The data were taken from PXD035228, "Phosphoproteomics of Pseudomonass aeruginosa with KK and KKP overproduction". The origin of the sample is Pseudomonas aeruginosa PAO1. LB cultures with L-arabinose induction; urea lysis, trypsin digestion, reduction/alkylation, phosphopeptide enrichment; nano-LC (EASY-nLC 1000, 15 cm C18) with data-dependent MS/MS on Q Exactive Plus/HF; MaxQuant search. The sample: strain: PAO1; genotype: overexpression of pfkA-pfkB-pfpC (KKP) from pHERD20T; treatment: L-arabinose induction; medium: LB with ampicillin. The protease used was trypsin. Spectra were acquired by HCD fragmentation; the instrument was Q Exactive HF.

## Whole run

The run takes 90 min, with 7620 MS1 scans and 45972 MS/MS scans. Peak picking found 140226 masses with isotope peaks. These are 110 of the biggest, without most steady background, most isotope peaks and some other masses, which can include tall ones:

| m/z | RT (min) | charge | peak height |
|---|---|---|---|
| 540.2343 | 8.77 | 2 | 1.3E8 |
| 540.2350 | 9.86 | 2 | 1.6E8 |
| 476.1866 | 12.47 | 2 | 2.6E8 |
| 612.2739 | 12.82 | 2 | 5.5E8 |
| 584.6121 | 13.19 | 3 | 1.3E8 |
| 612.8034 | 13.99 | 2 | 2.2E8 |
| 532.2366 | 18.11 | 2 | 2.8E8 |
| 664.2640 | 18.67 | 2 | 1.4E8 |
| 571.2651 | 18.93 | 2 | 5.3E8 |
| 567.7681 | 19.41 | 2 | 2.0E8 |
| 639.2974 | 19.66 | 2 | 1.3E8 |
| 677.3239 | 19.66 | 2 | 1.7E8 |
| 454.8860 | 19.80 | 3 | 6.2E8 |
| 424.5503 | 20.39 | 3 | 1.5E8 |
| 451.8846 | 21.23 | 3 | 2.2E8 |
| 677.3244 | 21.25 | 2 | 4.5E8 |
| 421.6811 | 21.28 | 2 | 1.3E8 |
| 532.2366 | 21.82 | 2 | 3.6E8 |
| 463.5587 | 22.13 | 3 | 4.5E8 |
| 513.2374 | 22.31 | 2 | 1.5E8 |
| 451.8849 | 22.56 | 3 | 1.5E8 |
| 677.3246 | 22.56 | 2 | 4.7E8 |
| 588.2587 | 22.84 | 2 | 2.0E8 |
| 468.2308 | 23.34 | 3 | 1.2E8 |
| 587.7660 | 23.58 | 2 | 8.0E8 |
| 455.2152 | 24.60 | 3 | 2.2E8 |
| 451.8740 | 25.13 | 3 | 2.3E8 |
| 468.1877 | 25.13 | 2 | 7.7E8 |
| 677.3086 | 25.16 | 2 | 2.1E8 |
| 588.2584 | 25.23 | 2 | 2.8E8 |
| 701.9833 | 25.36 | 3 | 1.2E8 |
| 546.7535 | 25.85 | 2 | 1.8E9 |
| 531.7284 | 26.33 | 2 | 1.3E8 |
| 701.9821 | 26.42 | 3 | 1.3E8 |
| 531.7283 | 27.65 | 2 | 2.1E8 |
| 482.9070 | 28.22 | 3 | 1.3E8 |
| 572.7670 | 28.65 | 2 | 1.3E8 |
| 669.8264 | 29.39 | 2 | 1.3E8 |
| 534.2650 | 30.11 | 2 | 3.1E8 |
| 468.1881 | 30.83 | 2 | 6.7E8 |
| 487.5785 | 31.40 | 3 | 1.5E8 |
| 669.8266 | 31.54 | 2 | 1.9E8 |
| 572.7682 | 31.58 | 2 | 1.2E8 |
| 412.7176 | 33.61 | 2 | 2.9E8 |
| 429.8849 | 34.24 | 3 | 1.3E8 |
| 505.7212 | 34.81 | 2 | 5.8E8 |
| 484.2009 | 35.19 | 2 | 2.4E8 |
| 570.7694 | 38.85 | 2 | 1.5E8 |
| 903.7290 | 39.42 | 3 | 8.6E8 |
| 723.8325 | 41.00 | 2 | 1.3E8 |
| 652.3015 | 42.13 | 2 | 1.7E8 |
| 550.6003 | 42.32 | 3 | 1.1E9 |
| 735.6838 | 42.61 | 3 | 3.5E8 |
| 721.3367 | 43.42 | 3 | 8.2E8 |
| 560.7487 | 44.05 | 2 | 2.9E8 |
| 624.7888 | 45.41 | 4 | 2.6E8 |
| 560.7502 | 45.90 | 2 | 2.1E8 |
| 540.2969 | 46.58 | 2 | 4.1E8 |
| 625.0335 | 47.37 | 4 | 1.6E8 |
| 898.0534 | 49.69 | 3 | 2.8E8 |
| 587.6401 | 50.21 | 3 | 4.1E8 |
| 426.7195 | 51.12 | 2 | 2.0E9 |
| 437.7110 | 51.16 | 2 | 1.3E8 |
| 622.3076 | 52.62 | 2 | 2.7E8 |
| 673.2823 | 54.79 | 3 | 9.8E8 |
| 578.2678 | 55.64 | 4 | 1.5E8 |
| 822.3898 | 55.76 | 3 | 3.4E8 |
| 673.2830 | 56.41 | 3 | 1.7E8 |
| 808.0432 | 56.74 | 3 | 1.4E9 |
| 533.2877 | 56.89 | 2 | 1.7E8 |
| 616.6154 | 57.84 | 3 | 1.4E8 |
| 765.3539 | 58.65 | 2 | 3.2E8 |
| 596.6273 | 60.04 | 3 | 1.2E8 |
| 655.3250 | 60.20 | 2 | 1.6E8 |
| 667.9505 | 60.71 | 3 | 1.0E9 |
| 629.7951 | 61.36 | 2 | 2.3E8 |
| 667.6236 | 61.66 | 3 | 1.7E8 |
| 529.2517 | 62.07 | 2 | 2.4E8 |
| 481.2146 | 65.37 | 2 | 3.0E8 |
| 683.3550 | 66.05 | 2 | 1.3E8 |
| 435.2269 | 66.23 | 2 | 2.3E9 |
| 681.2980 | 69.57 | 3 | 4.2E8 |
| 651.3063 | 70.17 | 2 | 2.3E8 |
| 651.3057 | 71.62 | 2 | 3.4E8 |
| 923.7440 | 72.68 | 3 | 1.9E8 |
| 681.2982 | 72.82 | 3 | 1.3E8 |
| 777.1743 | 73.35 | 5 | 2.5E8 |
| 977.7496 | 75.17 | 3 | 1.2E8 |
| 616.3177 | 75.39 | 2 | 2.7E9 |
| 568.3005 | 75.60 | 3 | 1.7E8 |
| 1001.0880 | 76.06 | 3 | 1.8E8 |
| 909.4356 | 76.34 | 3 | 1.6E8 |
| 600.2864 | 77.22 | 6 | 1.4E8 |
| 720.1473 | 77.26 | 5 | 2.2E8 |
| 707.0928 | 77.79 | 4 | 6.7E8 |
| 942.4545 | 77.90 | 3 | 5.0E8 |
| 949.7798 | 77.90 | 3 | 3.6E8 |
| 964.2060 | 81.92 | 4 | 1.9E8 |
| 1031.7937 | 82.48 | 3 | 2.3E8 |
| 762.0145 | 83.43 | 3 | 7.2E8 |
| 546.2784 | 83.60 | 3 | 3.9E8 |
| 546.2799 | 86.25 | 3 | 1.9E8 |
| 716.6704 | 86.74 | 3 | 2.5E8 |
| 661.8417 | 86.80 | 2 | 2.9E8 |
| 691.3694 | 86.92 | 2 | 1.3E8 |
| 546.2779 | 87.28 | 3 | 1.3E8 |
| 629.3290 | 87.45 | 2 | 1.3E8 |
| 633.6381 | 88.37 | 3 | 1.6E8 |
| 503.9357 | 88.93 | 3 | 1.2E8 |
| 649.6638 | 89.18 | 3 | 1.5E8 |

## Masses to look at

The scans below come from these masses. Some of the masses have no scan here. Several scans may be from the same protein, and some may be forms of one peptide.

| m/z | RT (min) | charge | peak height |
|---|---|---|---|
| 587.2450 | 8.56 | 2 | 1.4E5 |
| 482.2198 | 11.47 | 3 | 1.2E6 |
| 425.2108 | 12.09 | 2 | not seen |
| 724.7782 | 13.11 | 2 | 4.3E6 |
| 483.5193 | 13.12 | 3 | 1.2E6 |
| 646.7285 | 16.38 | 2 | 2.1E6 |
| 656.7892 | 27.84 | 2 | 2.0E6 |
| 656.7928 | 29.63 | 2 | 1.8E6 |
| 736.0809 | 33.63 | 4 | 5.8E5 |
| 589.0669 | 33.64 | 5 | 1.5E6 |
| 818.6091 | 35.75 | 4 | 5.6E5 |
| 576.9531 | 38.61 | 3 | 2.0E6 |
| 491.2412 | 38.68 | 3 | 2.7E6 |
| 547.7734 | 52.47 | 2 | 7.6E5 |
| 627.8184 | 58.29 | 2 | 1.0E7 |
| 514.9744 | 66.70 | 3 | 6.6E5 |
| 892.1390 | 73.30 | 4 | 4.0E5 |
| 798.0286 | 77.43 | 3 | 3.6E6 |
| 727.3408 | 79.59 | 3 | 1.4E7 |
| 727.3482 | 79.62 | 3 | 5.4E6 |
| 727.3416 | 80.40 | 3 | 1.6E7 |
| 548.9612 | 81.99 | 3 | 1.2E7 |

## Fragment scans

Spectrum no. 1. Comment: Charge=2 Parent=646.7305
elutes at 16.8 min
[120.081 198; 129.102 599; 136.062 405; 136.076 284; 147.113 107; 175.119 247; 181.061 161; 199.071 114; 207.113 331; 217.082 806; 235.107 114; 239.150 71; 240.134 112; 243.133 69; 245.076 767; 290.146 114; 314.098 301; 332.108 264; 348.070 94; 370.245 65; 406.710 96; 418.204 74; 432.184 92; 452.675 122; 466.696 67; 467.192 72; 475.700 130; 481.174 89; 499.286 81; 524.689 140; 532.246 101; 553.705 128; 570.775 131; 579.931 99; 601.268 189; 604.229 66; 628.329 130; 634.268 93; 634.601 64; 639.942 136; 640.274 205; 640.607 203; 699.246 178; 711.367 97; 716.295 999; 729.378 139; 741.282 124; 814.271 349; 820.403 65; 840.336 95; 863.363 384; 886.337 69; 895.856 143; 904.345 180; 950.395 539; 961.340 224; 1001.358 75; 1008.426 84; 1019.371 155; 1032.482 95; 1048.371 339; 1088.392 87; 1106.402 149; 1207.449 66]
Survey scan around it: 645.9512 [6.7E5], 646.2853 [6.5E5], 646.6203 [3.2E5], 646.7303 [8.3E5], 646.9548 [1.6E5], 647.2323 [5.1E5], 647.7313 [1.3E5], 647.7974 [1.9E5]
Assignments:
y1 +R: 175.119
y2 +D: 290.146
y3 +Q: 418.204
y4 +N: 532.246
y5 +S(+79.97): 699.246
y6 +D: 814.271
y7 +F: 961.340
y7++: 481.174
y8 +S: 1048.371
y8++: 524.689
b2 +DE: 245.076
b3 +S: 332.108
y5-H3PO4: 601.268
y6-H3PO4: 716.295
y7-H3PO4: 863.363
y7-H3PO4++: 432.184
y8-H3PO4: 950.395
y8-H3PO4++: 475.700
b3-H2O: 314.098
a2: 217.082
SF-CO internal: 207.113
SF internal: 235.107
Imm-F: 120.081
Sequence: DESFDS(+79.97)NQDR
How sure: near certain
Source protein: LPS-assembly protein LptD (lptD, Q9I5U2)

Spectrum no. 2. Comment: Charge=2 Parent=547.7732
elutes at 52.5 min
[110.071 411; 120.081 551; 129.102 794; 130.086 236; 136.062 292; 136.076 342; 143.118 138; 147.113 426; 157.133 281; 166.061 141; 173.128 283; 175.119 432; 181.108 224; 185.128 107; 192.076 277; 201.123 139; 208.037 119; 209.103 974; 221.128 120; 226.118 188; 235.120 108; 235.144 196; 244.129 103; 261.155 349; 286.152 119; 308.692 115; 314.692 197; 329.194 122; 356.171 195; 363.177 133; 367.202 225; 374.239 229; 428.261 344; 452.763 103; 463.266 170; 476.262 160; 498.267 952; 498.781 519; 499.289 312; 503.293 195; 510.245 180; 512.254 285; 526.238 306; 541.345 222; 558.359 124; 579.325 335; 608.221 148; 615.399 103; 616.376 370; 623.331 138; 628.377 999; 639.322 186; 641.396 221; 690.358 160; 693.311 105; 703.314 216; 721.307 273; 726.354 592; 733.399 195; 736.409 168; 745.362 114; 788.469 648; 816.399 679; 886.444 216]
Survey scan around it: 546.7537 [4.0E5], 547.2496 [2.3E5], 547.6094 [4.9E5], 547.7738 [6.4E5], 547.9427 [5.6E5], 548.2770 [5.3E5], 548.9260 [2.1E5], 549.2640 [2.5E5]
Assignments:
y1 +K: 147.113
y2 +N: 261.155
y3 +L: 374.239
y5 +AI: 558.359
y7 +FT(+79.97): 886.444
y8++ +H: 512.254
b2 +AH: 209.103
b3 +F: 356.171
b5 +T(+79.97)A: 608.221
b6 +I: 721.307
y1-H2O: 129.102
y1-NH3: 130.086
y2-NH3: 244.129
y6-H3PO4: 641.396
y7-H3PO4: 788.469
y8-H3PO4++: 463.266
b5-H3PO4: 510.245
b6-H3PO4: 623.331
b7-H3PO4: 736.409
a2: 181.108
a6: 693.311
parent-H3PO4++: 498.781
Imm-H: 110.071
Imm-F: 120.081
Sequence: AHFT(+79.97)AILNK
How sure: near certain
Source protein: RNA polymerase-binding transcription factor DksA (dksA, G3XD14)

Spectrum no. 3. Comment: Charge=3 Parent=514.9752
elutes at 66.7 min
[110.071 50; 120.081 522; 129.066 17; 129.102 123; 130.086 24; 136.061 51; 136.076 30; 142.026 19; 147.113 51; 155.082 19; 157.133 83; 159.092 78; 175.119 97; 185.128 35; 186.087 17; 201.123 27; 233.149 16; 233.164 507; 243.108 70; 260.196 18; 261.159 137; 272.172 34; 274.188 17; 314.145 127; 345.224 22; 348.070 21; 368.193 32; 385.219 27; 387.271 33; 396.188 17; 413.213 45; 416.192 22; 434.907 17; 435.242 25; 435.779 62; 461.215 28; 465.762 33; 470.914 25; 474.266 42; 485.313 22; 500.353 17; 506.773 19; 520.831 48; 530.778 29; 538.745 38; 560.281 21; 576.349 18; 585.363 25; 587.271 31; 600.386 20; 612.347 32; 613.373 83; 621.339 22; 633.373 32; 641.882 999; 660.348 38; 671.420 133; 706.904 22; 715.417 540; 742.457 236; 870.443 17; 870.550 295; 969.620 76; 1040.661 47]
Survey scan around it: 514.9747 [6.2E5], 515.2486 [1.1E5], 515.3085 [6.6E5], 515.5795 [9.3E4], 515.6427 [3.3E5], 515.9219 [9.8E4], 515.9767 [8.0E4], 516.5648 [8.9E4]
Assignments:
y1 +R: 175.119
y2 +V: 274.188
y3 +L: 387.271
y4 +I: 500.353
y6 +GN: 671.420
y7 +A: 742.457
y8 +K: 870.550
y8++: 435.779
y9 +V: 969.620
y9++: 485.313
y10 +A: 1040.661
y10++: 520.831
y12++ +GQ: 613.373
y13++ +G: 641.882
y14++ +F: 715.417
b2 +LF: 261.159
y11-NH3++: 576.349
y13-NH3++: 633.373
y14-NH3++: 706.904
a2: 233.164
AG internal: 129.066
GQ internal: 186.087
GGQ internal: 243.108
GGQA internal: 314.145
Imm-F: 120.081
Sequence: LFGGQAVKAGNILVR
How sure: near certain
Source protein: Large ribosomal subunit protein bL27 (rpmA, Q9HVL7)

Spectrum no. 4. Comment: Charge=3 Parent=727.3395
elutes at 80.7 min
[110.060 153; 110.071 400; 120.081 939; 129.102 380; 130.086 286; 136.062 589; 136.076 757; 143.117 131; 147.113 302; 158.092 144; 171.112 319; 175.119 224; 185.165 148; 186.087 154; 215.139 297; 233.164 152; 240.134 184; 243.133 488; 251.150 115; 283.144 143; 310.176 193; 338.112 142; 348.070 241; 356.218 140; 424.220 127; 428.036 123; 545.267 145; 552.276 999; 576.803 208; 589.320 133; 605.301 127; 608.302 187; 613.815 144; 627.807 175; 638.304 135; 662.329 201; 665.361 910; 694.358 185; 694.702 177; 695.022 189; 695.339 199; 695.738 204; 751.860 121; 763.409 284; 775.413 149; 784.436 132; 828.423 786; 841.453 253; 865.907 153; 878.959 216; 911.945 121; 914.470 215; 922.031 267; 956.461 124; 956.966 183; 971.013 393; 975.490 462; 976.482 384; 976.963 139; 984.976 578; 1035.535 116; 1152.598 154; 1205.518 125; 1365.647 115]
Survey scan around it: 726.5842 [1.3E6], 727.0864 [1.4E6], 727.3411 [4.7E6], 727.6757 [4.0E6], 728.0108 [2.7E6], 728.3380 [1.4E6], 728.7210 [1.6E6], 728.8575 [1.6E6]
Assignments:
y1 +K: 147.113
y2 +Y: 310.176
y3 +N: 424.220
y5 +GA: 552.276
y6 +L: 665.361
y7 +Y: 828.423
y8 +F: 975.490
b2 +LG: 171.112
b11: 1205.518
y1-H2O: 129.102
y1-NH3: 130.086
y17-H3PO4++: 956.461
y18-H3PO4++: 984.976
b3-H2O: 240.134
b12-H3PO4++: 627.807
a2: 143.117
AN-CO internal: 158.092
AN internal: 186.087
LH internal: 251.150
Imm-H: 110.071
Imm-F: 120.081
Imm-Y: 136.076
y17-H3PO4++ M+1: 956.966
Sequence: LGSLDLHSS(+79.97)SQFYLGANYK
How sure: long shot
Alternative assignments: LGS(+79.97)LDLHSSSQFYLGANYK (long shot); LGSLDLHS(+79.97)SSQFYLGANYK (long shot); LGSLDLHSSS(+79.97)QFYLGANYK (long shot)
Source protein: PhoP/Q and low Mg2+ inducible outer membrane protein H1 (oprH, G3XD11)

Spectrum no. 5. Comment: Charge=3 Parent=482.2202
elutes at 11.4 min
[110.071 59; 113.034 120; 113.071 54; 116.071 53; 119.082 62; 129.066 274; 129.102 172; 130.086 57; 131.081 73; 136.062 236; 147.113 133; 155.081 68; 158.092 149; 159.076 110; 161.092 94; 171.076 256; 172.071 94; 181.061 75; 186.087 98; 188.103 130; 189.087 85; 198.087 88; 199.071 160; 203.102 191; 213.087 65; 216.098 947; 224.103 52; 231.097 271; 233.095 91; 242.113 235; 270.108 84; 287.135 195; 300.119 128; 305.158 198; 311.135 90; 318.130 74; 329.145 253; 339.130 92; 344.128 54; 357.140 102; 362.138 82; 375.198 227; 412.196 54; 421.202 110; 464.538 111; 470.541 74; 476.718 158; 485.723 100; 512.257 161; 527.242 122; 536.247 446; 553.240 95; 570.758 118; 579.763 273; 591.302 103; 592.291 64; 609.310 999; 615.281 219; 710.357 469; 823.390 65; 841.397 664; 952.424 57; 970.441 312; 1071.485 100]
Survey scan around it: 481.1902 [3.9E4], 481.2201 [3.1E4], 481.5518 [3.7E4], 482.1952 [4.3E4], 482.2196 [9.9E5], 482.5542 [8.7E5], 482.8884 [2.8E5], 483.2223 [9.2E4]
Assignments:
y1 +K: 147.113
y2++ +N: 131.081
y4 +GG: 375.198
y4++: 188.103
y5 +H: 512.257
y6 +P: 609.310
y6++: 305.158
y7 +T: 710.357
y8 +M: 841.397
y8++: 421.202
y9 +E: 970.441
y9++: 485.723
y10 +T: 1071.485
y10++: 536.247
y11++ +S: 579.763
y12++ +A: 615.281
b2 +TN: 216.098
b3 +A: 287.135
y1-H2O: 129.102
y1-NH3: 130.086
y8-H2O: 823.390
y8-H2O++: 412.196
y9-H2O: 952.424
y9-H2O++: 476.718
y10-H2O++: 527.242
y11-H2O++: 570.758
b2-H2O: 198.087
b2-NH3: 199.071
b3-NH3: 270.108
b4-NH3: 357.140
NA-CO internal: 158.092
AS internal: 159.076
ST-CO internal: 161.092
ST-H2O internal: 171.076
GN internal: 172.071
NA internal: 186.087
ST internal: 189.087
TE-CO internal: 203.102
TE-H2O internal: 213.087
TE internal: 231.097
MT internal: 233.095
STE-H2O internal: 300.119
STE internal: 318.130
TEM-H2O internal: 344.128
TEM internal: 362.138
Imm-H: 110.071
Sequence: TNASTEMTPHGGNK
How sure: near certain
Source protein: PhoP/Q and low Mg2+ inducible outer membrane protein H1 (oprH, G3XD11)

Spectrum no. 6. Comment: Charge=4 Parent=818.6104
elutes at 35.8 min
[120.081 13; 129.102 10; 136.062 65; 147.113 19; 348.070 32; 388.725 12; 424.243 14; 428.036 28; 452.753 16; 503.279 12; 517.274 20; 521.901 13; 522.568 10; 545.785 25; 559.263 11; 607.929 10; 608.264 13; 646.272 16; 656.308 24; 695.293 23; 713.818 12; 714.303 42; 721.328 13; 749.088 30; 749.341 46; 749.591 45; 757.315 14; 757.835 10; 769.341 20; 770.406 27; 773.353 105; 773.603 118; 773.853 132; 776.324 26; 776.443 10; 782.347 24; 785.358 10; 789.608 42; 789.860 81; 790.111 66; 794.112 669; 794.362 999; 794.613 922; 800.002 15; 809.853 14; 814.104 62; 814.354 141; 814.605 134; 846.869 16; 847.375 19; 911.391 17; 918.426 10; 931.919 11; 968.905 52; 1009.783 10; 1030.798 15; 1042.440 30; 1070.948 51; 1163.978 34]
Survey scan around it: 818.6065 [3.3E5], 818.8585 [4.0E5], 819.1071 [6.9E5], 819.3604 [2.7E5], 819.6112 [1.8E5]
Assignments:
y1 +K: 147.113
y8: 918.426
y10++ +AQ: 559.263
y12++ +GH: 656.308
y13++ +D: 713.818
y14++ +H: 782.347
y14+++: 521.901
y15++ +E: 846.869
y16++ +E: 911.391
y16+++: 607.929
y17++ +D: 968.905
y17+++: 646.272
y18++ +F: 1042.440
y18+++: 695.293
y19++ +G: 1070.948
y19+++: 714.303
y20+++ +E: 757.315
y21++ +G: 1163.978
y21+++: 776.324
y22+++ +A: 800.002
y28++++: 749.088
y29+++ +P: 1030.798
y29++++: 773.353
y1-H2O: 129.102
b8-H3PO4: 776.443
b8-H3PO4++: 388.725
b9-H3PO4++: 424.243
b10-H3PO4++: 452.753
b11-H3PO4++: 517.274
b12-H3PO4++: 545.785
b18-H3PO4++: 931.919
parent-H3PO4++++: 794.112
parent-H2O++++: 814.104
parent-NH3++++: 814.354
Imm-F: 120.081
y16+++ M+1: 608.264
y28++++ M+1: 749.341
y28++++ M+2: 749.591
y29++++ M+1: 773.603
y29++++ M+2: 773.853
parent-H3PO4++++ M+1: 794.362
parent-H3PO4++++ M+2: 794.613
parent-NH3++++ M+1: 814.605
y15++ M+1: 847.375
Sequence: T(+79.97)PARPLSAAGEGFDEEHDGHAQAADRDQDK
How sure: very likely
Alternative assignments: TPARPLS(+79.97)AAGEGFDEEHDGHAQAADRDQDK (long shot)
Source protein: Cyanide insensitive terminal oxidase (cioA, G3XCW8)

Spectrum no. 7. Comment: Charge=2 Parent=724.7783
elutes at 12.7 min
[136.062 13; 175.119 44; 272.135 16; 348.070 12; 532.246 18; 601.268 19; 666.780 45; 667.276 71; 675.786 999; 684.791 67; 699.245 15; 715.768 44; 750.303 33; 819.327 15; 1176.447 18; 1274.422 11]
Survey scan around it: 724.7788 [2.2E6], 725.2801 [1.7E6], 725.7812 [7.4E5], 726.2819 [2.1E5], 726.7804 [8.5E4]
Relative to scan 1, the neutral mass is about 156.10 Da heavier. Recurring here: scan 1's y1, y4 and y5.
Assignments:
y1 +R: 175.119
y4 +NQD: 532.246
y5 +S(+79.97): 699.245
b2 +RD: 272.135
b6: 750.303
b10: 1274.422
y5-H3PO4: 601.268
b7-H3PO4: 819.327
b10-H3PO4: 1176.447
parent-H3PO4++: 675.786
parent-H2O++: 715.768
Sequence: RDESFDS(+79.97)NQDR
How sure: very likely
Source protein: LPS-assembly protein LptD (lptD, Q9I5U2)

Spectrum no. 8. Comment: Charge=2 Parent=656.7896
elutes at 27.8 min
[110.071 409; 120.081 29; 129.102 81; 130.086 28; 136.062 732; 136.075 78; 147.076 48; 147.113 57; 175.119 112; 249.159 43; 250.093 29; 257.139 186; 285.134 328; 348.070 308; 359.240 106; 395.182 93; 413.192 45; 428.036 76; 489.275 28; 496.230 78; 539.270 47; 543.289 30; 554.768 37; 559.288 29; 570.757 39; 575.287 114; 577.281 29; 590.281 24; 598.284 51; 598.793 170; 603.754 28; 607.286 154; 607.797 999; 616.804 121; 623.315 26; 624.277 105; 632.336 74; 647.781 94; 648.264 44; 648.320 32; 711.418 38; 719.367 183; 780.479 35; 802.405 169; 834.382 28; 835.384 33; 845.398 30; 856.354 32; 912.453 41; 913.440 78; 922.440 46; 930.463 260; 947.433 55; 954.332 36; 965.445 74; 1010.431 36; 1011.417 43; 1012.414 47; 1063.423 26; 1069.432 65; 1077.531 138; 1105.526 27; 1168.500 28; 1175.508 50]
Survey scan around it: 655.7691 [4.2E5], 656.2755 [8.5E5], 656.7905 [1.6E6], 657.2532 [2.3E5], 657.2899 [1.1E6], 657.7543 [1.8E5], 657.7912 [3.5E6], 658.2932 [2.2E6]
Assignments:
y1 +R: 175.119
y3 +LA: 359.240
y6 +GTD: 632.336
y7 +S: 719.367
y10 +FQT(+79.97): 1175.508
b2 +HF: 285.134
b3 +Q: 413.192
b8: 954.332
y8-H3PO4: 802.405
y9-H3PO4: 930.463
y9-H2O: 1010.431
y9-NH3: 1011.417
y10-H3PO4: 1077.531
y10-H3PO4++: 539.270
b3-H2O: 395.182
b4-H3PO4: 496.230
b8-H3PO4: 856.354
a2: 257.139
parent-H3PO4++: 607.797
parent-H2O++: 647.781
Imm-H: 110.071
Imm-F: 120.081
y9-NH3 M+1: 1012.414
Sequence: HFQT(+79.97)SGTDLAR
How sure: near certain
Source protein: AMP nucleosidase (PA3615, Q9HY11)

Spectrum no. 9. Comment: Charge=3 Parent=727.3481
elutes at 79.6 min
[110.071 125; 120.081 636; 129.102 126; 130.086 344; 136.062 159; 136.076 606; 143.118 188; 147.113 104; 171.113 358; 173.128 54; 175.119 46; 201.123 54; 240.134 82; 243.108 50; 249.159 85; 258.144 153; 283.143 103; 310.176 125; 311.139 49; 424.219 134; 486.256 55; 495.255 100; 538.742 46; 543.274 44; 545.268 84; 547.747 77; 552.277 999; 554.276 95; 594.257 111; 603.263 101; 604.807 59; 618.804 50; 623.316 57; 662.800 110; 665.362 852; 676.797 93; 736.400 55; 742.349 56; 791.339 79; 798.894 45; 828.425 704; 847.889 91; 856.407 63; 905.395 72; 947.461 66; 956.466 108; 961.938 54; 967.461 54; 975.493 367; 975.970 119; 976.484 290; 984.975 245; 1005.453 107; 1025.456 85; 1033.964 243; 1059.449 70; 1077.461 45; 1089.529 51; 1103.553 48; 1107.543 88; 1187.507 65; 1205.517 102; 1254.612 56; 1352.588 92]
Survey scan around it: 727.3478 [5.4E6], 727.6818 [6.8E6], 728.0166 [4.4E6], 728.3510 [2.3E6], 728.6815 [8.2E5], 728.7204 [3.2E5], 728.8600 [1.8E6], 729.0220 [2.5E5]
Assignments:
y1 +K: 147.113
y2 +Y: 310.176
y3 +N: 424.219
y4 +A: 495.255
y5 +G: 552.277
y6 +L: 665.362
y7 +Y: 828.425
y8 +F: 975.493
y9 +Q: 1103.553
y13++: 791.339
y14++ +L: 847.889
y15++ +D: 905.395
y16++ +L: 961.938
y17++ +S: 1005.453
y18++ +G: 1033.964
b2 +LG: 171.113
b3 +S: 258.144
b5 +LD: 486.256
b7 +LH: 736.400
b10 +S(+79.97)SS: 1077.461
b11 +Q: 1205.517
b11++: 603.263
b12 +F: 1352.588
b12++: 676.797
y1-H2O: 129.102
y1-NH3: 130.086
y13-H3PO4++: 742.349
y14-H3PO4++: 798.894
y15-H3PO4++: 856.407
y17-H3PO4++: 956.466
y18-H3PO4++: 984.975
y18-NH3++: 1025.456
b3-H2O: 240.134
b10-H2O: 1059.449
b11-H3PO4: 1107.543
b11-H2O: 1187.507
b11-H3PO4++: 554.276
b11-H2O++: 594.257
b12-H3PO4: 1254.612
a2: 143.118
SL-CO internal: 173.128
SL internal: 201.123
GAN internal: 243.108
FY-CO internal: 283.143
FY internal: 311.139
Imm-H: 110.071
Imm-F: 120.081
Imm-Y: 136.076
Sequence: LGSLDLHS(+79.97)SSQFYLGANYK
How sure: toss-up
Alternative assignments: LGSLDLHSS(+79.97)SQFYLGANYK (long shot)
Source protein: PhoP/Q and low Mg2+ inducible outer membrane protein H1 (oprH, G3XD11)

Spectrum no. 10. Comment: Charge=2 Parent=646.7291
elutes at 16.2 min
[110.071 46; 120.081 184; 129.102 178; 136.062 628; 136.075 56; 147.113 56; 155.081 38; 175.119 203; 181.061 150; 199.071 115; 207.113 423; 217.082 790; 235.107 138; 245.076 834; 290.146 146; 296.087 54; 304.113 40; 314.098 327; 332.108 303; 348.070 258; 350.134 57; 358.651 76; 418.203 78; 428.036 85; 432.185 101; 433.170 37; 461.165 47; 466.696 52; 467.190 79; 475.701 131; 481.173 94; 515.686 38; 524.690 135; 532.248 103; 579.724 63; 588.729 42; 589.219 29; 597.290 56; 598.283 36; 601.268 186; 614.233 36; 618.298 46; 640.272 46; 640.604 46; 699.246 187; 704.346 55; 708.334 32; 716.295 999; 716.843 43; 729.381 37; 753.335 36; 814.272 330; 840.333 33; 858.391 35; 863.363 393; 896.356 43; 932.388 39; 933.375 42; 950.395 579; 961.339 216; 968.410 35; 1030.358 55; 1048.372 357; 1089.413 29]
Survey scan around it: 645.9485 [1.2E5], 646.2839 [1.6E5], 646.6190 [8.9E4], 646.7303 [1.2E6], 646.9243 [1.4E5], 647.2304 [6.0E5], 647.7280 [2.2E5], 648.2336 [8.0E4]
Same precursor as scan 1. Recurring here: scan 1's y3, y4, y5, y6, y7, y7++, y8 and y8++.
Assignments:
y1 +R: 175.119
y2 +D: 290.146
y3 +Q: 418.203
y4 +N: 532.248
y5 +S(+79.97): 699.246
y6 +D: 814.272
y7 +F: 961.339
y7++: 481.173
y8 +S: 1048.372
y8++: 524.690
b2 +DE: 245.076
b3 +S: 332.108
y5-H3PO4: 601.268
y6-H3PO4: 716.295
y6-H3PO4++: 358.651
y7-H3PO4: 863.363
y7-H3PO4++: 432.185
y8-H3PO4: 950.395
y8-H2O: 1030.358
y8-H3PO4++: 475.701
y8-H2O++: 515.686
b3-H2O: 314.098
b4-H2O: 461.165
a2: 217.082
a3: 304.113
SF-CO internal: 207.113
SF internal: 235.107
SFD internal: 350.134
Imm-F: 120.081
Sequence: DESFDS(+79.97)NQDR
How sure: near certain
Source protein: LPS-assembly protein LptD (lptD, Q9I5U2)

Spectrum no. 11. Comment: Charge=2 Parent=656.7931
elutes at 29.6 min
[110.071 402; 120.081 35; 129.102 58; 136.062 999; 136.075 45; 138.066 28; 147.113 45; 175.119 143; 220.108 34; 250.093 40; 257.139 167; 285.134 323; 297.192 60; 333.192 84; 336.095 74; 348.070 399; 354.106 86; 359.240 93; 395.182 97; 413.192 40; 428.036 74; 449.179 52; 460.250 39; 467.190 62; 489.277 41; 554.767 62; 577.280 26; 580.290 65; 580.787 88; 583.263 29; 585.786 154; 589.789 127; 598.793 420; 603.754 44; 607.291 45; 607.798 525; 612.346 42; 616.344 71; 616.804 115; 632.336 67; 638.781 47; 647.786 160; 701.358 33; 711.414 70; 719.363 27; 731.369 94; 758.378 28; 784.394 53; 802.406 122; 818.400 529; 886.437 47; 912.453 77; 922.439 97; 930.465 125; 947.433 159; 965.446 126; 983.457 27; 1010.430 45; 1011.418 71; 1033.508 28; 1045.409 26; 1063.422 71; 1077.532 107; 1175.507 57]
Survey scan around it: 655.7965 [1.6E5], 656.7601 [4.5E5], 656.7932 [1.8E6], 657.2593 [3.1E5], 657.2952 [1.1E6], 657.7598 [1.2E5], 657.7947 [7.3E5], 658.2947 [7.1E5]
The same precursor as scan 8, but 2 min later. The peaks in common include that scan's b2, b3, y1, y3, y6, y7 and y10.
Assignments:
y1 +R: 175.119
y3 +LA: 359.240
y6 +GTD: 632.336
y7 +S: 719.363
y10 +FQT(+79.97): 1175.507
b2 +HF: 285.134
b3 +Q: 413.192
y7-H2O: 701.358
y8-H3PO4: 802.406
y9-H3PO4: 930.465
y9-H2O: 1010.430
y9-NH3: 1011.418
y10-H3PO4: 1077.532
b3-H2O: 395.182
b5-H3PO4: 583.263
a2: 257.139
parent-H3PO4++: 607.798
parent-H2O++: 647.786
Imm-H: 110.071
Imm-F: 120.081
Sequence: HFQT(+79.97)SGTDLAR
How sure: likely
Alternative assignments: HFQTS(+79.97)GTDLAR (long shot)
Source protein: AMP nucleosidase (PA3615, Q9HY11)

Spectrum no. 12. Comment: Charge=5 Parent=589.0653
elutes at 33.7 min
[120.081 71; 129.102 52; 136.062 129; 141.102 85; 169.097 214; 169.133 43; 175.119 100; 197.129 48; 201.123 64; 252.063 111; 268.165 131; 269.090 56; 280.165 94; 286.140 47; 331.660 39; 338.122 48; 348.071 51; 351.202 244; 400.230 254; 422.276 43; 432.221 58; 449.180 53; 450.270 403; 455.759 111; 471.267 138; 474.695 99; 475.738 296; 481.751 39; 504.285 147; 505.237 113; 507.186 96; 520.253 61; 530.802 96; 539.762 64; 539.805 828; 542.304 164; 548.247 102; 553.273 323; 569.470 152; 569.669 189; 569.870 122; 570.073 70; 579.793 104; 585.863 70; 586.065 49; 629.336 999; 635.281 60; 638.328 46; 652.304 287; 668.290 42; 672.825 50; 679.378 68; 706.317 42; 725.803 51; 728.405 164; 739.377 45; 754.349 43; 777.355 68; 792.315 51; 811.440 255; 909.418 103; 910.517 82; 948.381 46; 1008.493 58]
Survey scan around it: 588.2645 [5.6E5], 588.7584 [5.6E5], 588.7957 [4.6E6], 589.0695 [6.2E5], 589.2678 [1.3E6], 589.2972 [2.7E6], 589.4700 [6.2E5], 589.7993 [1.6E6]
Assignments:
y1 +R: 175.119
y4 +AAD: 432.221
y12++: 668.290
y13++ +D: 725.803
b2 +RT(+79.97): 338.122
b5++ +PAR: 331.660
b11++: 579.793
b13++ +EG: 672.825
b19+++: 706.317
b11-H3PO4++: 530.802
parent-H3PO4^5: 569.470
Imm-F: 120.081
parent-H3PO4^5 M+1: 569.669
parent-H3PO4^5 M+2: 569.870
parent-H3PO4^5 M+3: 570.073
Sequence: RT(+79.97)PARPLSAAGEGFDEEHDGHAQAADR
How sure: very likely
Source protein: Cyanide insensitive terminal oxidase (cioA, G3XCW8)

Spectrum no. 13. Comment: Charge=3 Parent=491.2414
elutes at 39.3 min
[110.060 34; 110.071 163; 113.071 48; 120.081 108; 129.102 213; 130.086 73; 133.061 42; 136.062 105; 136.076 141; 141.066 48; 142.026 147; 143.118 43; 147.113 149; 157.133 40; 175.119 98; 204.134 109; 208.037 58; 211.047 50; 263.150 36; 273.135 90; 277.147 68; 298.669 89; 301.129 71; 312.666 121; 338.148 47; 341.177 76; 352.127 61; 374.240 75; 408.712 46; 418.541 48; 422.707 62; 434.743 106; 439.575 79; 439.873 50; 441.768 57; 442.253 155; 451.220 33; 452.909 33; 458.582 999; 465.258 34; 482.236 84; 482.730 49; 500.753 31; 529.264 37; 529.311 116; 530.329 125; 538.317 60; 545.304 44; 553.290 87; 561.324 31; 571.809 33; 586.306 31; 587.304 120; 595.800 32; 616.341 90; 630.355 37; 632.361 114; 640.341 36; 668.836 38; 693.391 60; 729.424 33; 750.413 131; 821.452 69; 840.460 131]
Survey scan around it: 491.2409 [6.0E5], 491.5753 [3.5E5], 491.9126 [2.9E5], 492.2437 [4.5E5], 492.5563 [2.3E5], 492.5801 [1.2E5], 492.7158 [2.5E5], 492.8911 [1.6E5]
Assignments:
y1 +K: 147.113
y2 +G: 204.134
y4 +GL: 374.240
y6 +GV: 530.329
y7 +Y: 693.391
y8 +G: 750.413
y9 +A: 821.452
y11++ +FH: 553.290
y1-H2O: 129.102
y1-NH3: 130.086
b2-H3PO4: 141.066
b5-H3PO4++: 277.147
b6-H3PO4++: 312.666
b7-H3PO4++: 341.177
b8-H3PO4++: 422.707
b9-H3PO4++: 451.220
b10-H3PO4++: 500.753
b11-H3PO4++: 529.264
a2: 211.047
parent-H3PO4+++: 458.582
Imm-H: 110.071
Imm-F: 120.081
Imm-Y: 136.076
Sequence: GT(+79.97)KFHAGYGVGLGK
How sure: near certain
Source protein: Large ribosomal subunit protein bL27 (rpmA, Q9HVL7)

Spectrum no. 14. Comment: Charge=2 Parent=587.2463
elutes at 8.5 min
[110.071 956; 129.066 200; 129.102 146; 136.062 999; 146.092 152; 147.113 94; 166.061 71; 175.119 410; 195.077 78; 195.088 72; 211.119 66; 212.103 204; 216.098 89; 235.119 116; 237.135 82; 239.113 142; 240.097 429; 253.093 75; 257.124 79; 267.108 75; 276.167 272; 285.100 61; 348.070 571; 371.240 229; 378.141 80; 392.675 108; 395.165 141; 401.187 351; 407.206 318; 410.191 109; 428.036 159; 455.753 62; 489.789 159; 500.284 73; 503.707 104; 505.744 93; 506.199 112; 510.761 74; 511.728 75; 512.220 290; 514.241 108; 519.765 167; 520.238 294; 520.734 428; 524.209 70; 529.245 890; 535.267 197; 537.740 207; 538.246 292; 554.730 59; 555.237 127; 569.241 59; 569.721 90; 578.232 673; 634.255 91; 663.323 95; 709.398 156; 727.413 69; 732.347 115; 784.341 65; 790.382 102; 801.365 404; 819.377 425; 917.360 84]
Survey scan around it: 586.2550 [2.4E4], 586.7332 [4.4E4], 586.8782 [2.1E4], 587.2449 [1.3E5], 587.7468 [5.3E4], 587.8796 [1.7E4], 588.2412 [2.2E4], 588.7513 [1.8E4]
Assignments:
y1 +R: 175.119
y2 +T: 276.167
y3 +M: 407.206
y4 +Q: 535.267
y5 +Q: 663.323
y7 +SS(+79.97): 917.360
b2 +QQ: 257.124
y6-H3PO4: 732.347
y7-H3PO4: 819.377
y7-H3PO4++: 410.191
b2-H2O: 239.113
b2-NH3: 240.097
parent-H3PO4++: 538.246
parent-H2O++: 578.232
Sequence: QQSS(+79.97)QQMTR
How sure: very likely
Alternative assignments: QQS(+79.97)SQQMTR (long shot)
Source protein: RNA polymerase-binding transcription factor DksA (dksA, G3XD14)

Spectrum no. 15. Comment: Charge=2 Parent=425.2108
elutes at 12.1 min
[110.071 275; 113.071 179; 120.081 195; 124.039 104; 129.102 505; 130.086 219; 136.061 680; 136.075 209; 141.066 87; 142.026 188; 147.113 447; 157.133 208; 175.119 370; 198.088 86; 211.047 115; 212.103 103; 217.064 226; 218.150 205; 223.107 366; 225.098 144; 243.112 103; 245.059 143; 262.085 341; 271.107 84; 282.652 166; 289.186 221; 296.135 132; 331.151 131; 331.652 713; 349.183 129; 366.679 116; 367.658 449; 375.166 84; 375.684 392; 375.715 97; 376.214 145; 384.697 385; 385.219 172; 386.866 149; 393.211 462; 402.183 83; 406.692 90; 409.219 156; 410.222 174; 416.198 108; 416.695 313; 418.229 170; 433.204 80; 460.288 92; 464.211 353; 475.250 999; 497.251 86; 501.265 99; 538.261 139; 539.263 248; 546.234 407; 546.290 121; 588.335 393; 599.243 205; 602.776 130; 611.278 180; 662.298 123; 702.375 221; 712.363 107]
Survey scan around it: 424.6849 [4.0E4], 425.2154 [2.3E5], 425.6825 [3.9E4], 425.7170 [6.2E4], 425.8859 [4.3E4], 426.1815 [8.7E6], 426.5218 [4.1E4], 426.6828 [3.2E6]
Assignments:
y1 +K: 147.113
y2 +A: 218.150
y3 +A: 289.186
y4 +E: 418.229
y5 +G: 475.250
y6 +I: 588.335
y7 +N: 702.375
b2 +M(+15.99)N: 262.085
b3 +I: 375.166
y1-H2O: 129.102
y1-NH3: 130.086
b2-CH4SO: 198.088
b2-NH3: 245.059
parent-CH4SO++: 393.211
parent-NH3++: 416.695
Sequence: M(+15.99)NIGEAAK
How sure: near certain
Source protein: Uncharacterized HTH-type transcriptional regulator PA4778 (PA4778, Q9HV30)

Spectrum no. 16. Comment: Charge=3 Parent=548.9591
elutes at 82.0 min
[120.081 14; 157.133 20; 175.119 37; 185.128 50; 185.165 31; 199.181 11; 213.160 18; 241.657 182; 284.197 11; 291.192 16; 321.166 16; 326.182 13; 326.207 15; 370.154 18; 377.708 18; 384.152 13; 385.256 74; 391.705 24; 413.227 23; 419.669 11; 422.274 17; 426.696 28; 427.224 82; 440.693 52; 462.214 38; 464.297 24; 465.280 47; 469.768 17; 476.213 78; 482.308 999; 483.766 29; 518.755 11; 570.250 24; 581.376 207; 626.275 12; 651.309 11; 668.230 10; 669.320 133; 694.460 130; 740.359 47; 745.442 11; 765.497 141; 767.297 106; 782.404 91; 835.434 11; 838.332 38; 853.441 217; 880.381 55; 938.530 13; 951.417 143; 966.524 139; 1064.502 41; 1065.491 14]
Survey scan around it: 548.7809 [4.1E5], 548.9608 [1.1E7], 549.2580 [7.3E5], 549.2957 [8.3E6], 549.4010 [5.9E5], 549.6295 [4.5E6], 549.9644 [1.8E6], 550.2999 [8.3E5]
Assignments:
y1 +R: 175.119
y3 +PI: 385.256
y4 +P: 482.308
y4++: 241.657
y5 +V: 581.376
y5++: 291.192
y6 +L: 694.460
y7 +A: 765.497
b6: 668.230
b7 +V: 767.297
b7++: 384.152
b8 +I: 880.381
b8++: 440.693
b9 +A: 951.417
b9++: 476.213
b10 +L: 1064.502
y4-H2O: 464.297
y4-NH3: 465.280
b4-H3PO4: 326.182
b6-H3PO4: 570.250
b7-H3PO4: 669.320
b8-H3PO4: 782.404
b8-H3PO4++: 391.705
b9-H3PO4: 853.441
b9-H3PO4++: 427.224
b10-H3PO4: 966.524
b10-H3PO4++: 483.766
IA-CO internal: 157.133
IA internal: 185.128
VI-CO internal: 185.165
VI internal: 213.160
VIA internal: 284.197
Sequence: AS(+79.97)GKDEVIALVPPIR
How sure: near certain
Source protein: Large ribosomal subunit assembly factor BipA (typA, Q9HU67)

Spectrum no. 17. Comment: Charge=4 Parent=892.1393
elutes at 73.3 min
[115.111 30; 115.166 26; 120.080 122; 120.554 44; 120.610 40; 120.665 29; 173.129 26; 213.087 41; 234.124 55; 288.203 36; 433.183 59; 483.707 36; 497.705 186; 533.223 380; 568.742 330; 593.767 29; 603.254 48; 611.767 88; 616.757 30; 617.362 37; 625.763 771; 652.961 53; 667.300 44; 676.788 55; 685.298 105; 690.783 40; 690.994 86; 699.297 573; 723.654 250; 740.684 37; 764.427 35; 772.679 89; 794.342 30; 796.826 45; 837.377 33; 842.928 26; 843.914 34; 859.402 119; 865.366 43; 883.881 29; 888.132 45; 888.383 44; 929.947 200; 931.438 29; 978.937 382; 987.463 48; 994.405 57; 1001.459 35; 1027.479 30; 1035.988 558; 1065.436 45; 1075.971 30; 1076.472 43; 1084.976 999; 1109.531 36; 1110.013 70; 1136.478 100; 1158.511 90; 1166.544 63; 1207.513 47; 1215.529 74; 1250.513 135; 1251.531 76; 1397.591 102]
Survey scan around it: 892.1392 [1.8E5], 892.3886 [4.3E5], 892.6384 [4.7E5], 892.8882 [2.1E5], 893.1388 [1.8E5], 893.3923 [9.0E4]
Assignments:
y2 +LR: 288.203
y5 +SLE: 617.362
y6 +F: 764.427
y13++: 837.377
y16++ +PAD: 978.937
y16+++: 652.961
y18++ +PD: 1084.976
y18+++: 723.654
y19++ +F: 1158.511
y19+++: 772.679
y20++ +N: 1215.529
b7: 865.366
b7++: 433.183
b8 +E: 994.405
b8++: 497.705
b9 +A: 1065.436
b9++: 533.223
b10 +A: 1136.478
b10++: 568.742
b11 +N: 1250.513
b11++: 625.763
b12 +F: 1397.591
b12++: 699.297
y16-H3PO4++: 929.947
y17-H3PO4++: 987.463
y18-H3PO4++: 1035.988
y18-H2O++: 1075.971
y18-NH3++: 1076.472
y19-H3PO4++: 1109.531
y20-H3PO4++: 1166.544
b11-H2O++: 616.757
b12-NH3++: 690.783
b14-NH3++: 796.826
a2: 173.129
PD internal: 213.087
Imm-F: 120.080
Sequence: TVHHM(+15.99)QDEAANFPDPADRAS(+79.97)QEEEFSLELR
How sure: very likely
Source protein: RNA polymerase-binding transcription factor DksA (dksA, G3XD14)

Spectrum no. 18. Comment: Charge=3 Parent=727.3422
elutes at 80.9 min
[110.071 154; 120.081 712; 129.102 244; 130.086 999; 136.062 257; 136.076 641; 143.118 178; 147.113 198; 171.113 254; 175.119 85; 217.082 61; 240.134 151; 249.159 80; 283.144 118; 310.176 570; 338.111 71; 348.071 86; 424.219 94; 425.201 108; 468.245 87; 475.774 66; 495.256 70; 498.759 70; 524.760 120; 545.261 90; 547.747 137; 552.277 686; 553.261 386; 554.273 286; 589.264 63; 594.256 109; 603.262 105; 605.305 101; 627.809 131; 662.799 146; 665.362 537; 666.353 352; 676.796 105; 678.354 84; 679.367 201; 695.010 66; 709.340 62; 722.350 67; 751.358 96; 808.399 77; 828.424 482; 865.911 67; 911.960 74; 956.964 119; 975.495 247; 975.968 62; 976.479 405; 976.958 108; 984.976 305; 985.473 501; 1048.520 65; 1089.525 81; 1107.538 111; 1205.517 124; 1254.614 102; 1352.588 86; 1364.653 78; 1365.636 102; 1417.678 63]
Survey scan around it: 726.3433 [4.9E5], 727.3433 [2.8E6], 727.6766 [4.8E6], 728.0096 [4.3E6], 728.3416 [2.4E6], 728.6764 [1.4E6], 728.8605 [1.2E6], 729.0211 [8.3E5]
Assignments:
y1 +K: 147.113
y2 +Y: 310.176
y3 +N: 424.219
y4 +A: 495.256
y5 +G: 552.277
y6 +L: 665.362
y7 +Y: 828.424
y8 +F: 975.495
y12: 1364.653
y13++ +H: 751.358
b2 +LG: 171.113
b3 +S(+79.97): 338.111
b11: 1205.517
b11++: 603.262
b12 +F: 1352.588
b12++: 676.796
y1-H2O: 129.102
y1-NH3: 130.086
y18-H3PO4++: 984.976
b3-H3PO4: 240.134
b5-H3PO4: 468.245
b11-H3PO4: 1107.538
b11-H3PO4++: 554.273
b11-H2O++: 594.256
b12-H3PO4: 1254.614
b12-H3PO4++: 627.809
b13-H3PO4: 1417.678
b13-H3PO4++: 709.340
a2: 143.118
Imm-H: 110.071
Imm-F: 120.081
Imm-Y: 136.076
y18-H3PO4++ M+1: 985.473
Sequence: LGS(+79.97)LDLHSSSQFYLGANYK
How sure: near certain
Source protein: PhoP/Q and low Mg2+ inducible outer membrane protein H1 (oprH, G3XD11)

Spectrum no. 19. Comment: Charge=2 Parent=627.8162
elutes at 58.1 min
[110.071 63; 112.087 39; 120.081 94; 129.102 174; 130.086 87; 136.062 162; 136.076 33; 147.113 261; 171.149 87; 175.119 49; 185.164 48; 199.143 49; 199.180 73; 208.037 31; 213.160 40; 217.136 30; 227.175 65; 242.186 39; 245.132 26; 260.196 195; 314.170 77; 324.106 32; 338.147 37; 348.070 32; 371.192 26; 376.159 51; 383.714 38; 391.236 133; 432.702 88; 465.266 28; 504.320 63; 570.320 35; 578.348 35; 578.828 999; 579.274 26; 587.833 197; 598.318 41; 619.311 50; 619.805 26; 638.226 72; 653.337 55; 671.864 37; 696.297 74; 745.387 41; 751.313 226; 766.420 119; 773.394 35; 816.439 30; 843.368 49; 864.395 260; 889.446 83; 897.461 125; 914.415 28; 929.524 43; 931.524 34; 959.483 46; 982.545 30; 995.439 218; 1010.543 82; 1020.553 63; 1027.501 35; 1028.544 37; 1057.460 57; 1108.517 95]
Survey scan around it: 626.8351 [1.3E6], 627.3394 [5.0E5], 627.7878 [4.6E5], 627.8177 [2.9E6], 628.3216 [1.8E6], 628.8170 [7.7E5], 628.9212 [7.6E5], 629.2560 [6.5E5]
Assignments:
y1 +K: 147.113
y2 +L: 260.196
y3 +M: 391.236
y4 +I: 504.320
y8: 931.524
b2 +RS(+79.97): 324.106
b5 +ENA: 638.226
b6 +I: 751.313
b6++: 376.159
b7 +I: 864.395
b7++: 432.702
b8 +M: 995.439
b9 +L: 1108.517
y1-H2O: 129.102
y1-NH3: 130.086
y2-H2O: 242.186
b6-H3PO4: 653.337
b7-H3PO4: 766.420
b7-H3PO4++: 383.714
b8-H3PO4: 897.461
b9-H3PO4: 1010.543
parent-H3PO4++: 578.828
II-CO internal: 199.180
IM-CO internal: 217.136
II internal: 227.175
IM internal: 245.132
Imm-R-NH3: 112.087
Sequence: RS(+79.97)ENAIIMLK
How sure: very likely
Source protein: LPS-assembly protein LptD (lptD, Q9I5U2)

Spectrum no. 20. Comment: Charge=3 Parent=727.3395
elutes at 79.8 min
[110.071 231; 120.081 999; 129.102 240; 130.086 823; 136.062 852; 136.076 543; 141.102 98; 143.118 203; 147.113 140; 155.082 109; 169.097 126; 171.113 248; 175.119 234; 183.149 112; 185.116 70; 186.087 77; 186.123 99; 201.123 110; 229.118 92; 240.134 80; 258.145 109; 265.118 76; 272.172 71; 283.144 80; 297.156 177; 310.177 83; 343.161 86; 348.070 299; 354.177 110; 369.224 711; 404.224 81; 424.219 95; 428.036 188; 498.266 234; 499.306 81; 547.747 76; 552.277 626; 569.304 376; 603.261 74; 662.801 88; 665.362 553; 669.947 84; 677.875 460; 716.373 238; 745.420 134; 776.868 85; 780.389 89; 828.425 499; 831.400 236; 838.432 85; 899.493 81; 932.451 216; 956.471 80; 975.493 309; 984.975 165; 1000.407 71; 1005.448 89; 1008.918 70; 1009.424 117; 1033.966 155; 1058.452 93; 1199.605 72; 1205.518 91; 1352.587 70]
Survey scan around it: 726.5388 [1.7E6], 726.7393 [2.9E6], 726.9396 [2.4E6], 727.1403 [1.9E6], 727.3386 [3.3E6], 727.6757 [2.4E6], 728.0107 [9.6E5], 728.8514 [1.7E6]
Assignments:
y1 +K: 147.113
y2 +Y: 310.177
y3 +N: 424.219
y5 +GA: 552.277
y6 +L: 665.362
y7 +Y: 828.425
y8 +F: 975.493
y17++: 1005.448
y18++ +G: 1033.966
b2 +LG: 171.113
b3 +S: 258.145
b11: 1205.518
b11++: 603.261
b12 +F: 1352.587
y1-H2O: 129.102
y1-NH3: 130.086
y17-H3PO4++: 956.471
y18-H3PO4++: 984.975
b3-H2O: 240.134
a2: 143.118
AN internal: 186.087
SL internal: 201.123
LD internal: 229.118
Imm-H: 110.071
Imm-F: 120.081
Imm-Y: 136.076
Sequence: LGSLDLHSS(+79.97)SQFYLGANYK
How sure: toss-up
Alternative assignments: LGSLDLHS(+79.97)SSQFYLGANYK (long shot); LGSLDLHSSS(+79.97)QFYLGANYK (long shot)
Source protein: PhoP/Q and low Mg2+ inducible outer membrane protein H1 (oprH, G3XD11)

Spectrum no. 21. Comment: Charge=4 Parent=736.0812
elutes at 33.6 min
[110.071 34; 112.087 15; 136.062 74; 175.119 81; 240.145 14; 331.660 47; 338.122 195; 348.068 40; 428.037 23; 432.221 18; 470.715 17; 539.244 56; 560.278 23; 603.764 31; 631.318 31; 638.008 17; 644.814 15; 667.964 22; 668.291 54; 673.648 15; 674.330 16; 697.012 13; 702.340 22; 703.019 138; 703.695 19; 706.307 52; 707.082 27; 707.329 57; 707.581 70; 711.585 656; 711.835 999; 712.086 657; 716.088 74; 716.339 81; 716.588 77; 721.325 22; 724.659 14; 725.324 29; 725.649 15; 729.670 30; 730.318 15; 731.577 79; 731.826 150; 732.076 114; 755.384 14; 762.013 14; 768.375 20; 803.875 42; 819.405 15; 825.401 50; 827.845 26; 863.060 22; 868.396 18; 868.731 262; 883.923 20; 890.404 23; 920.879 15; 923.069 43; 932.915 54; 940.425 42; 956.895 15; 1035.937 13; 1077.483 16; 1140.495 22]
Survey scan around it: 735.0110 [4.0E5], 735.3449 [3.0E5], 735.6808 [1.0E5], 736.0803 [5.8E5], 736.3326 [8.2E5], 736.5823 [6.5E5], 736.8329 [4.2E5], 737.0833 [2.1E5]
The same neutral mass as scan 12, at another charge and at about the same time. Recurring here: scan 12's b2, b5++, b19+++, y1, y4 and y12++.
Assignments:
y1 +R: 175.119
y4 +AAD: 432.221
y5 +Q: 560.278
y6 +A: 631.318
y7 +H: 768.375
y8 +G: 825.401
y9 +D: 940.425
y9++: 470.715
y10 +H: 1077.483
y10++: 539.244
y11++ +E: 603.764
y12++ +E: 668.291
y15++ +GFD: 827.845
y17++ +GE: 920.879
y22++: 1140.495
y25+++ +PAR: 868.731
b2 +RT(+79.97): 338.122
b5++ +PAR: 331.660
b15++: 803.875
b16++ +E: 868.396
b17++ +E: 932.915
b18+++ +H: 667.964
b19+++ +D: 706.307
b20+++ +G: 725.324
b26+++: 923.069
b2-H3PO4: 240.145
b16-H3PO4++: 819.405
b17-H3PO4++: 883.923
parent-H3PO4++++: 711.585
parent-H2O++++: 731.577
parent-NH3++++: 731.826
Imm-H: 110.071
Imm-R-NH3: 112.087
parent-H3PO4++++ M+1: 711.835
parent-H3PO4++++ M+2: 712.086
parent-NH3++++ M+1: 732.076
Sequence: RT(+79.97)PARPLSAAGEGFDEEHDGHAQAADR
How sure: near certain
Source protein: Cyanide insensitive terminal oxidase (cioA, G3XCW8)

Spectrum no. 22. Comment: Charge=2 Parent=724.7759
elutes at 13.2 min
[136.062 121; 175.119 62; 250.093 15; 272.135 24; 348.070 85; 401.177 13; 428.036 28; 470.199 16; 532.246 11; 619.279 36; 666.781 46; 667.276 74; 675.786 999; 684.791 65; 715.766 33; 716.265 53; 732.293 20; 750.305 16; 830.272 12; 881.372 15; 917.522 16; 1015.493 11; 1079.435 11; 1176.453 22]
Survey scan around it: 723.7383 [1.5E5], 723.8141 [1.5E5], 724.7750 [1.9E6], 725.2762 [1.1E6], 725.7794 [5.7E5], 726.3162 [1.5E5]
Same precursor as scan 7. A modification may sit on another residue here, which would move the fragments between the two sites. Shared peaks include that scan's b2, y1 and y4.
Assignments:
y1 +R: 175.119
y4 +NQD: 532.246
y5 +S: 619.279
y7 +FD: 881.372
b2 +RD: 272.135
b3 +E: 401.177
b6 +S(+79.97)FD: 830.272
y9-H3PO4: 1079.435
b4-H3PO4: 470.199
b6-H3PO4: 732.293
b10-H3PO4: 1176.453
parent-H3PO4++: 675.786
parent-H2O++: 715.766
parent-NH3++: 716.265
Sequence: RDES(+79.97)FDSNQDR
How sure: near certain
Source protein: LPS-assembly protein LptD (lptD, Q9I5U2)

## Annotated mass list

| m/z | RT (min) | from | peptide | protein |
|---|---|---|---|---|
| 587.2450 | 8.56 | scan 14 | QQSS(+79.97)QQMTR (site uncertain) | dksA |
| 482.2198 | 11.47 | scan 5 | TNASTEMTPHGGNK | oprH |
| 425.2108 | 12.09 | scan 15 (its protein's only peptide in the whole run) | M(+15.99)NIGEAAK | PA4778 (rests on one peptide) |
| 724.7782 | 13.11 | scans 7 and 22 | RDES(+79.97)FDSNQDR | lptD |
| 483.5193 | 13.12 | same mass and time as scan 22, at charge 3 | RDES(+79.97)FDSNQDR | lptD |
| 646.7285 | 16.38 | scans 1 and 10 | DESFDS(+79.97)NQDR | lptD |
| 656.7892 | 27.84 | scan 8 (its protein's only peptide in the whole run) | HFQT(+79.97)SGTDLAR | AMP nucleosidase (Q9HY11) (rests on one peptide) |
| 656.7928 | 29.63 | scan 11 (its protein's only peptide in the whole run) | HFQT(+79.97)SGTDLAR (site uncertain) | AMP nucleosidase (Q9HY11) (rests on one peptide) |
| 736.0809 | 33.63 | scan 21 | RT(+79.97)PARPLSAAGEGFDEEHDGHAQAADR | cioA |
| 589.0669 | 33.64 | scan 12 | RT(+79.97)PARPLSAAGEGFDEEHDGHAQAADR | cioA |
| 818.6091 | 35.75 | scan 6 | T(+79.97)PARPLSAAGEGFDEEHDGHAQAADRDQDK (site uncertain) | cioA |
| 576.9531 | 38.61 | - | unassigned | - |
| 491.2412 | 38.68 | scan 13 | GT(+79.97)KFHAGYGVGLGK | rpmA |
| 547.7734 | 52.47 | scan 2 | AHFT(+79.97)AILNK | dksA |
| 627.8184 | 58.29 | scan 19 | RS(+79.97)ENAIIMLK | lptD |
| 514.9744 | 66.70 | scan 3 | LFGGQAVKAGNILVR | rpmA |
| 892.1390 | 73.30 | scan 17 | TVHHM(+15.99)QDEAANFPDPADRAS(+79.97)QEEEFSLELR | dksA |
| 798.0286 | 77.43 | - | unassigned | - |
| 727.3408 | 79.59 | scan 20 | LGSLDLHSS(+79.97)SQFYLGANYK (site uncertain) | oprH |
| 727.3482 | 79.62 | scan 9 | LGSLDLHS(+79.97)SSQFYLGANYK (site uncertain) | oprH |
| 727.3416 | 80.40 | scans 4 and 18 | LGS(+79.97)LDLHSSSQFYLGANYK | oprH |
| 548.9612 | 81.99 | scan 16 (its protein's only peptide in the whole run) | AS(+79.97)GKDEVIALVPPIR | typA (rests on one peptide) |

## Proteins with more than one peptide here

- Scans 1, 7, 10, 19 and 22: 3 peptides of LPS-assembly protein LptD (lptD, Q9I5U2). These scans cover residues 254-263 and 592-602 of its 924 residues.
- Scans 2, 14 and 17: 3 peptides of RNA polymerase-binding transcription factor DksA (dksA, G3XD14). These scans cover residues 7-15, 35-43 and 55-84 of its 148 residues.
- Scans 3 and 13: 2 peptides of Large ribosomal subunit protein bL27 (rpmA, Q9HVL7). These scans cover residues 25-39 and 42-55 of its 85 residues.
- Scans 4, 5, 9, 18 and 20: 2 peptides of PhoP/Q and low Mg2+ inducible outer membrane protein H1 (oprH, G3XD11). These scans cover residues 167-199 of its 200 residues.
- Scans 6, 12 and 21: 2 peptides of Cyanide insensitive terminal oxidase (cioA, G3XCW8). These scans cover residues 456-486 of its 488 residues.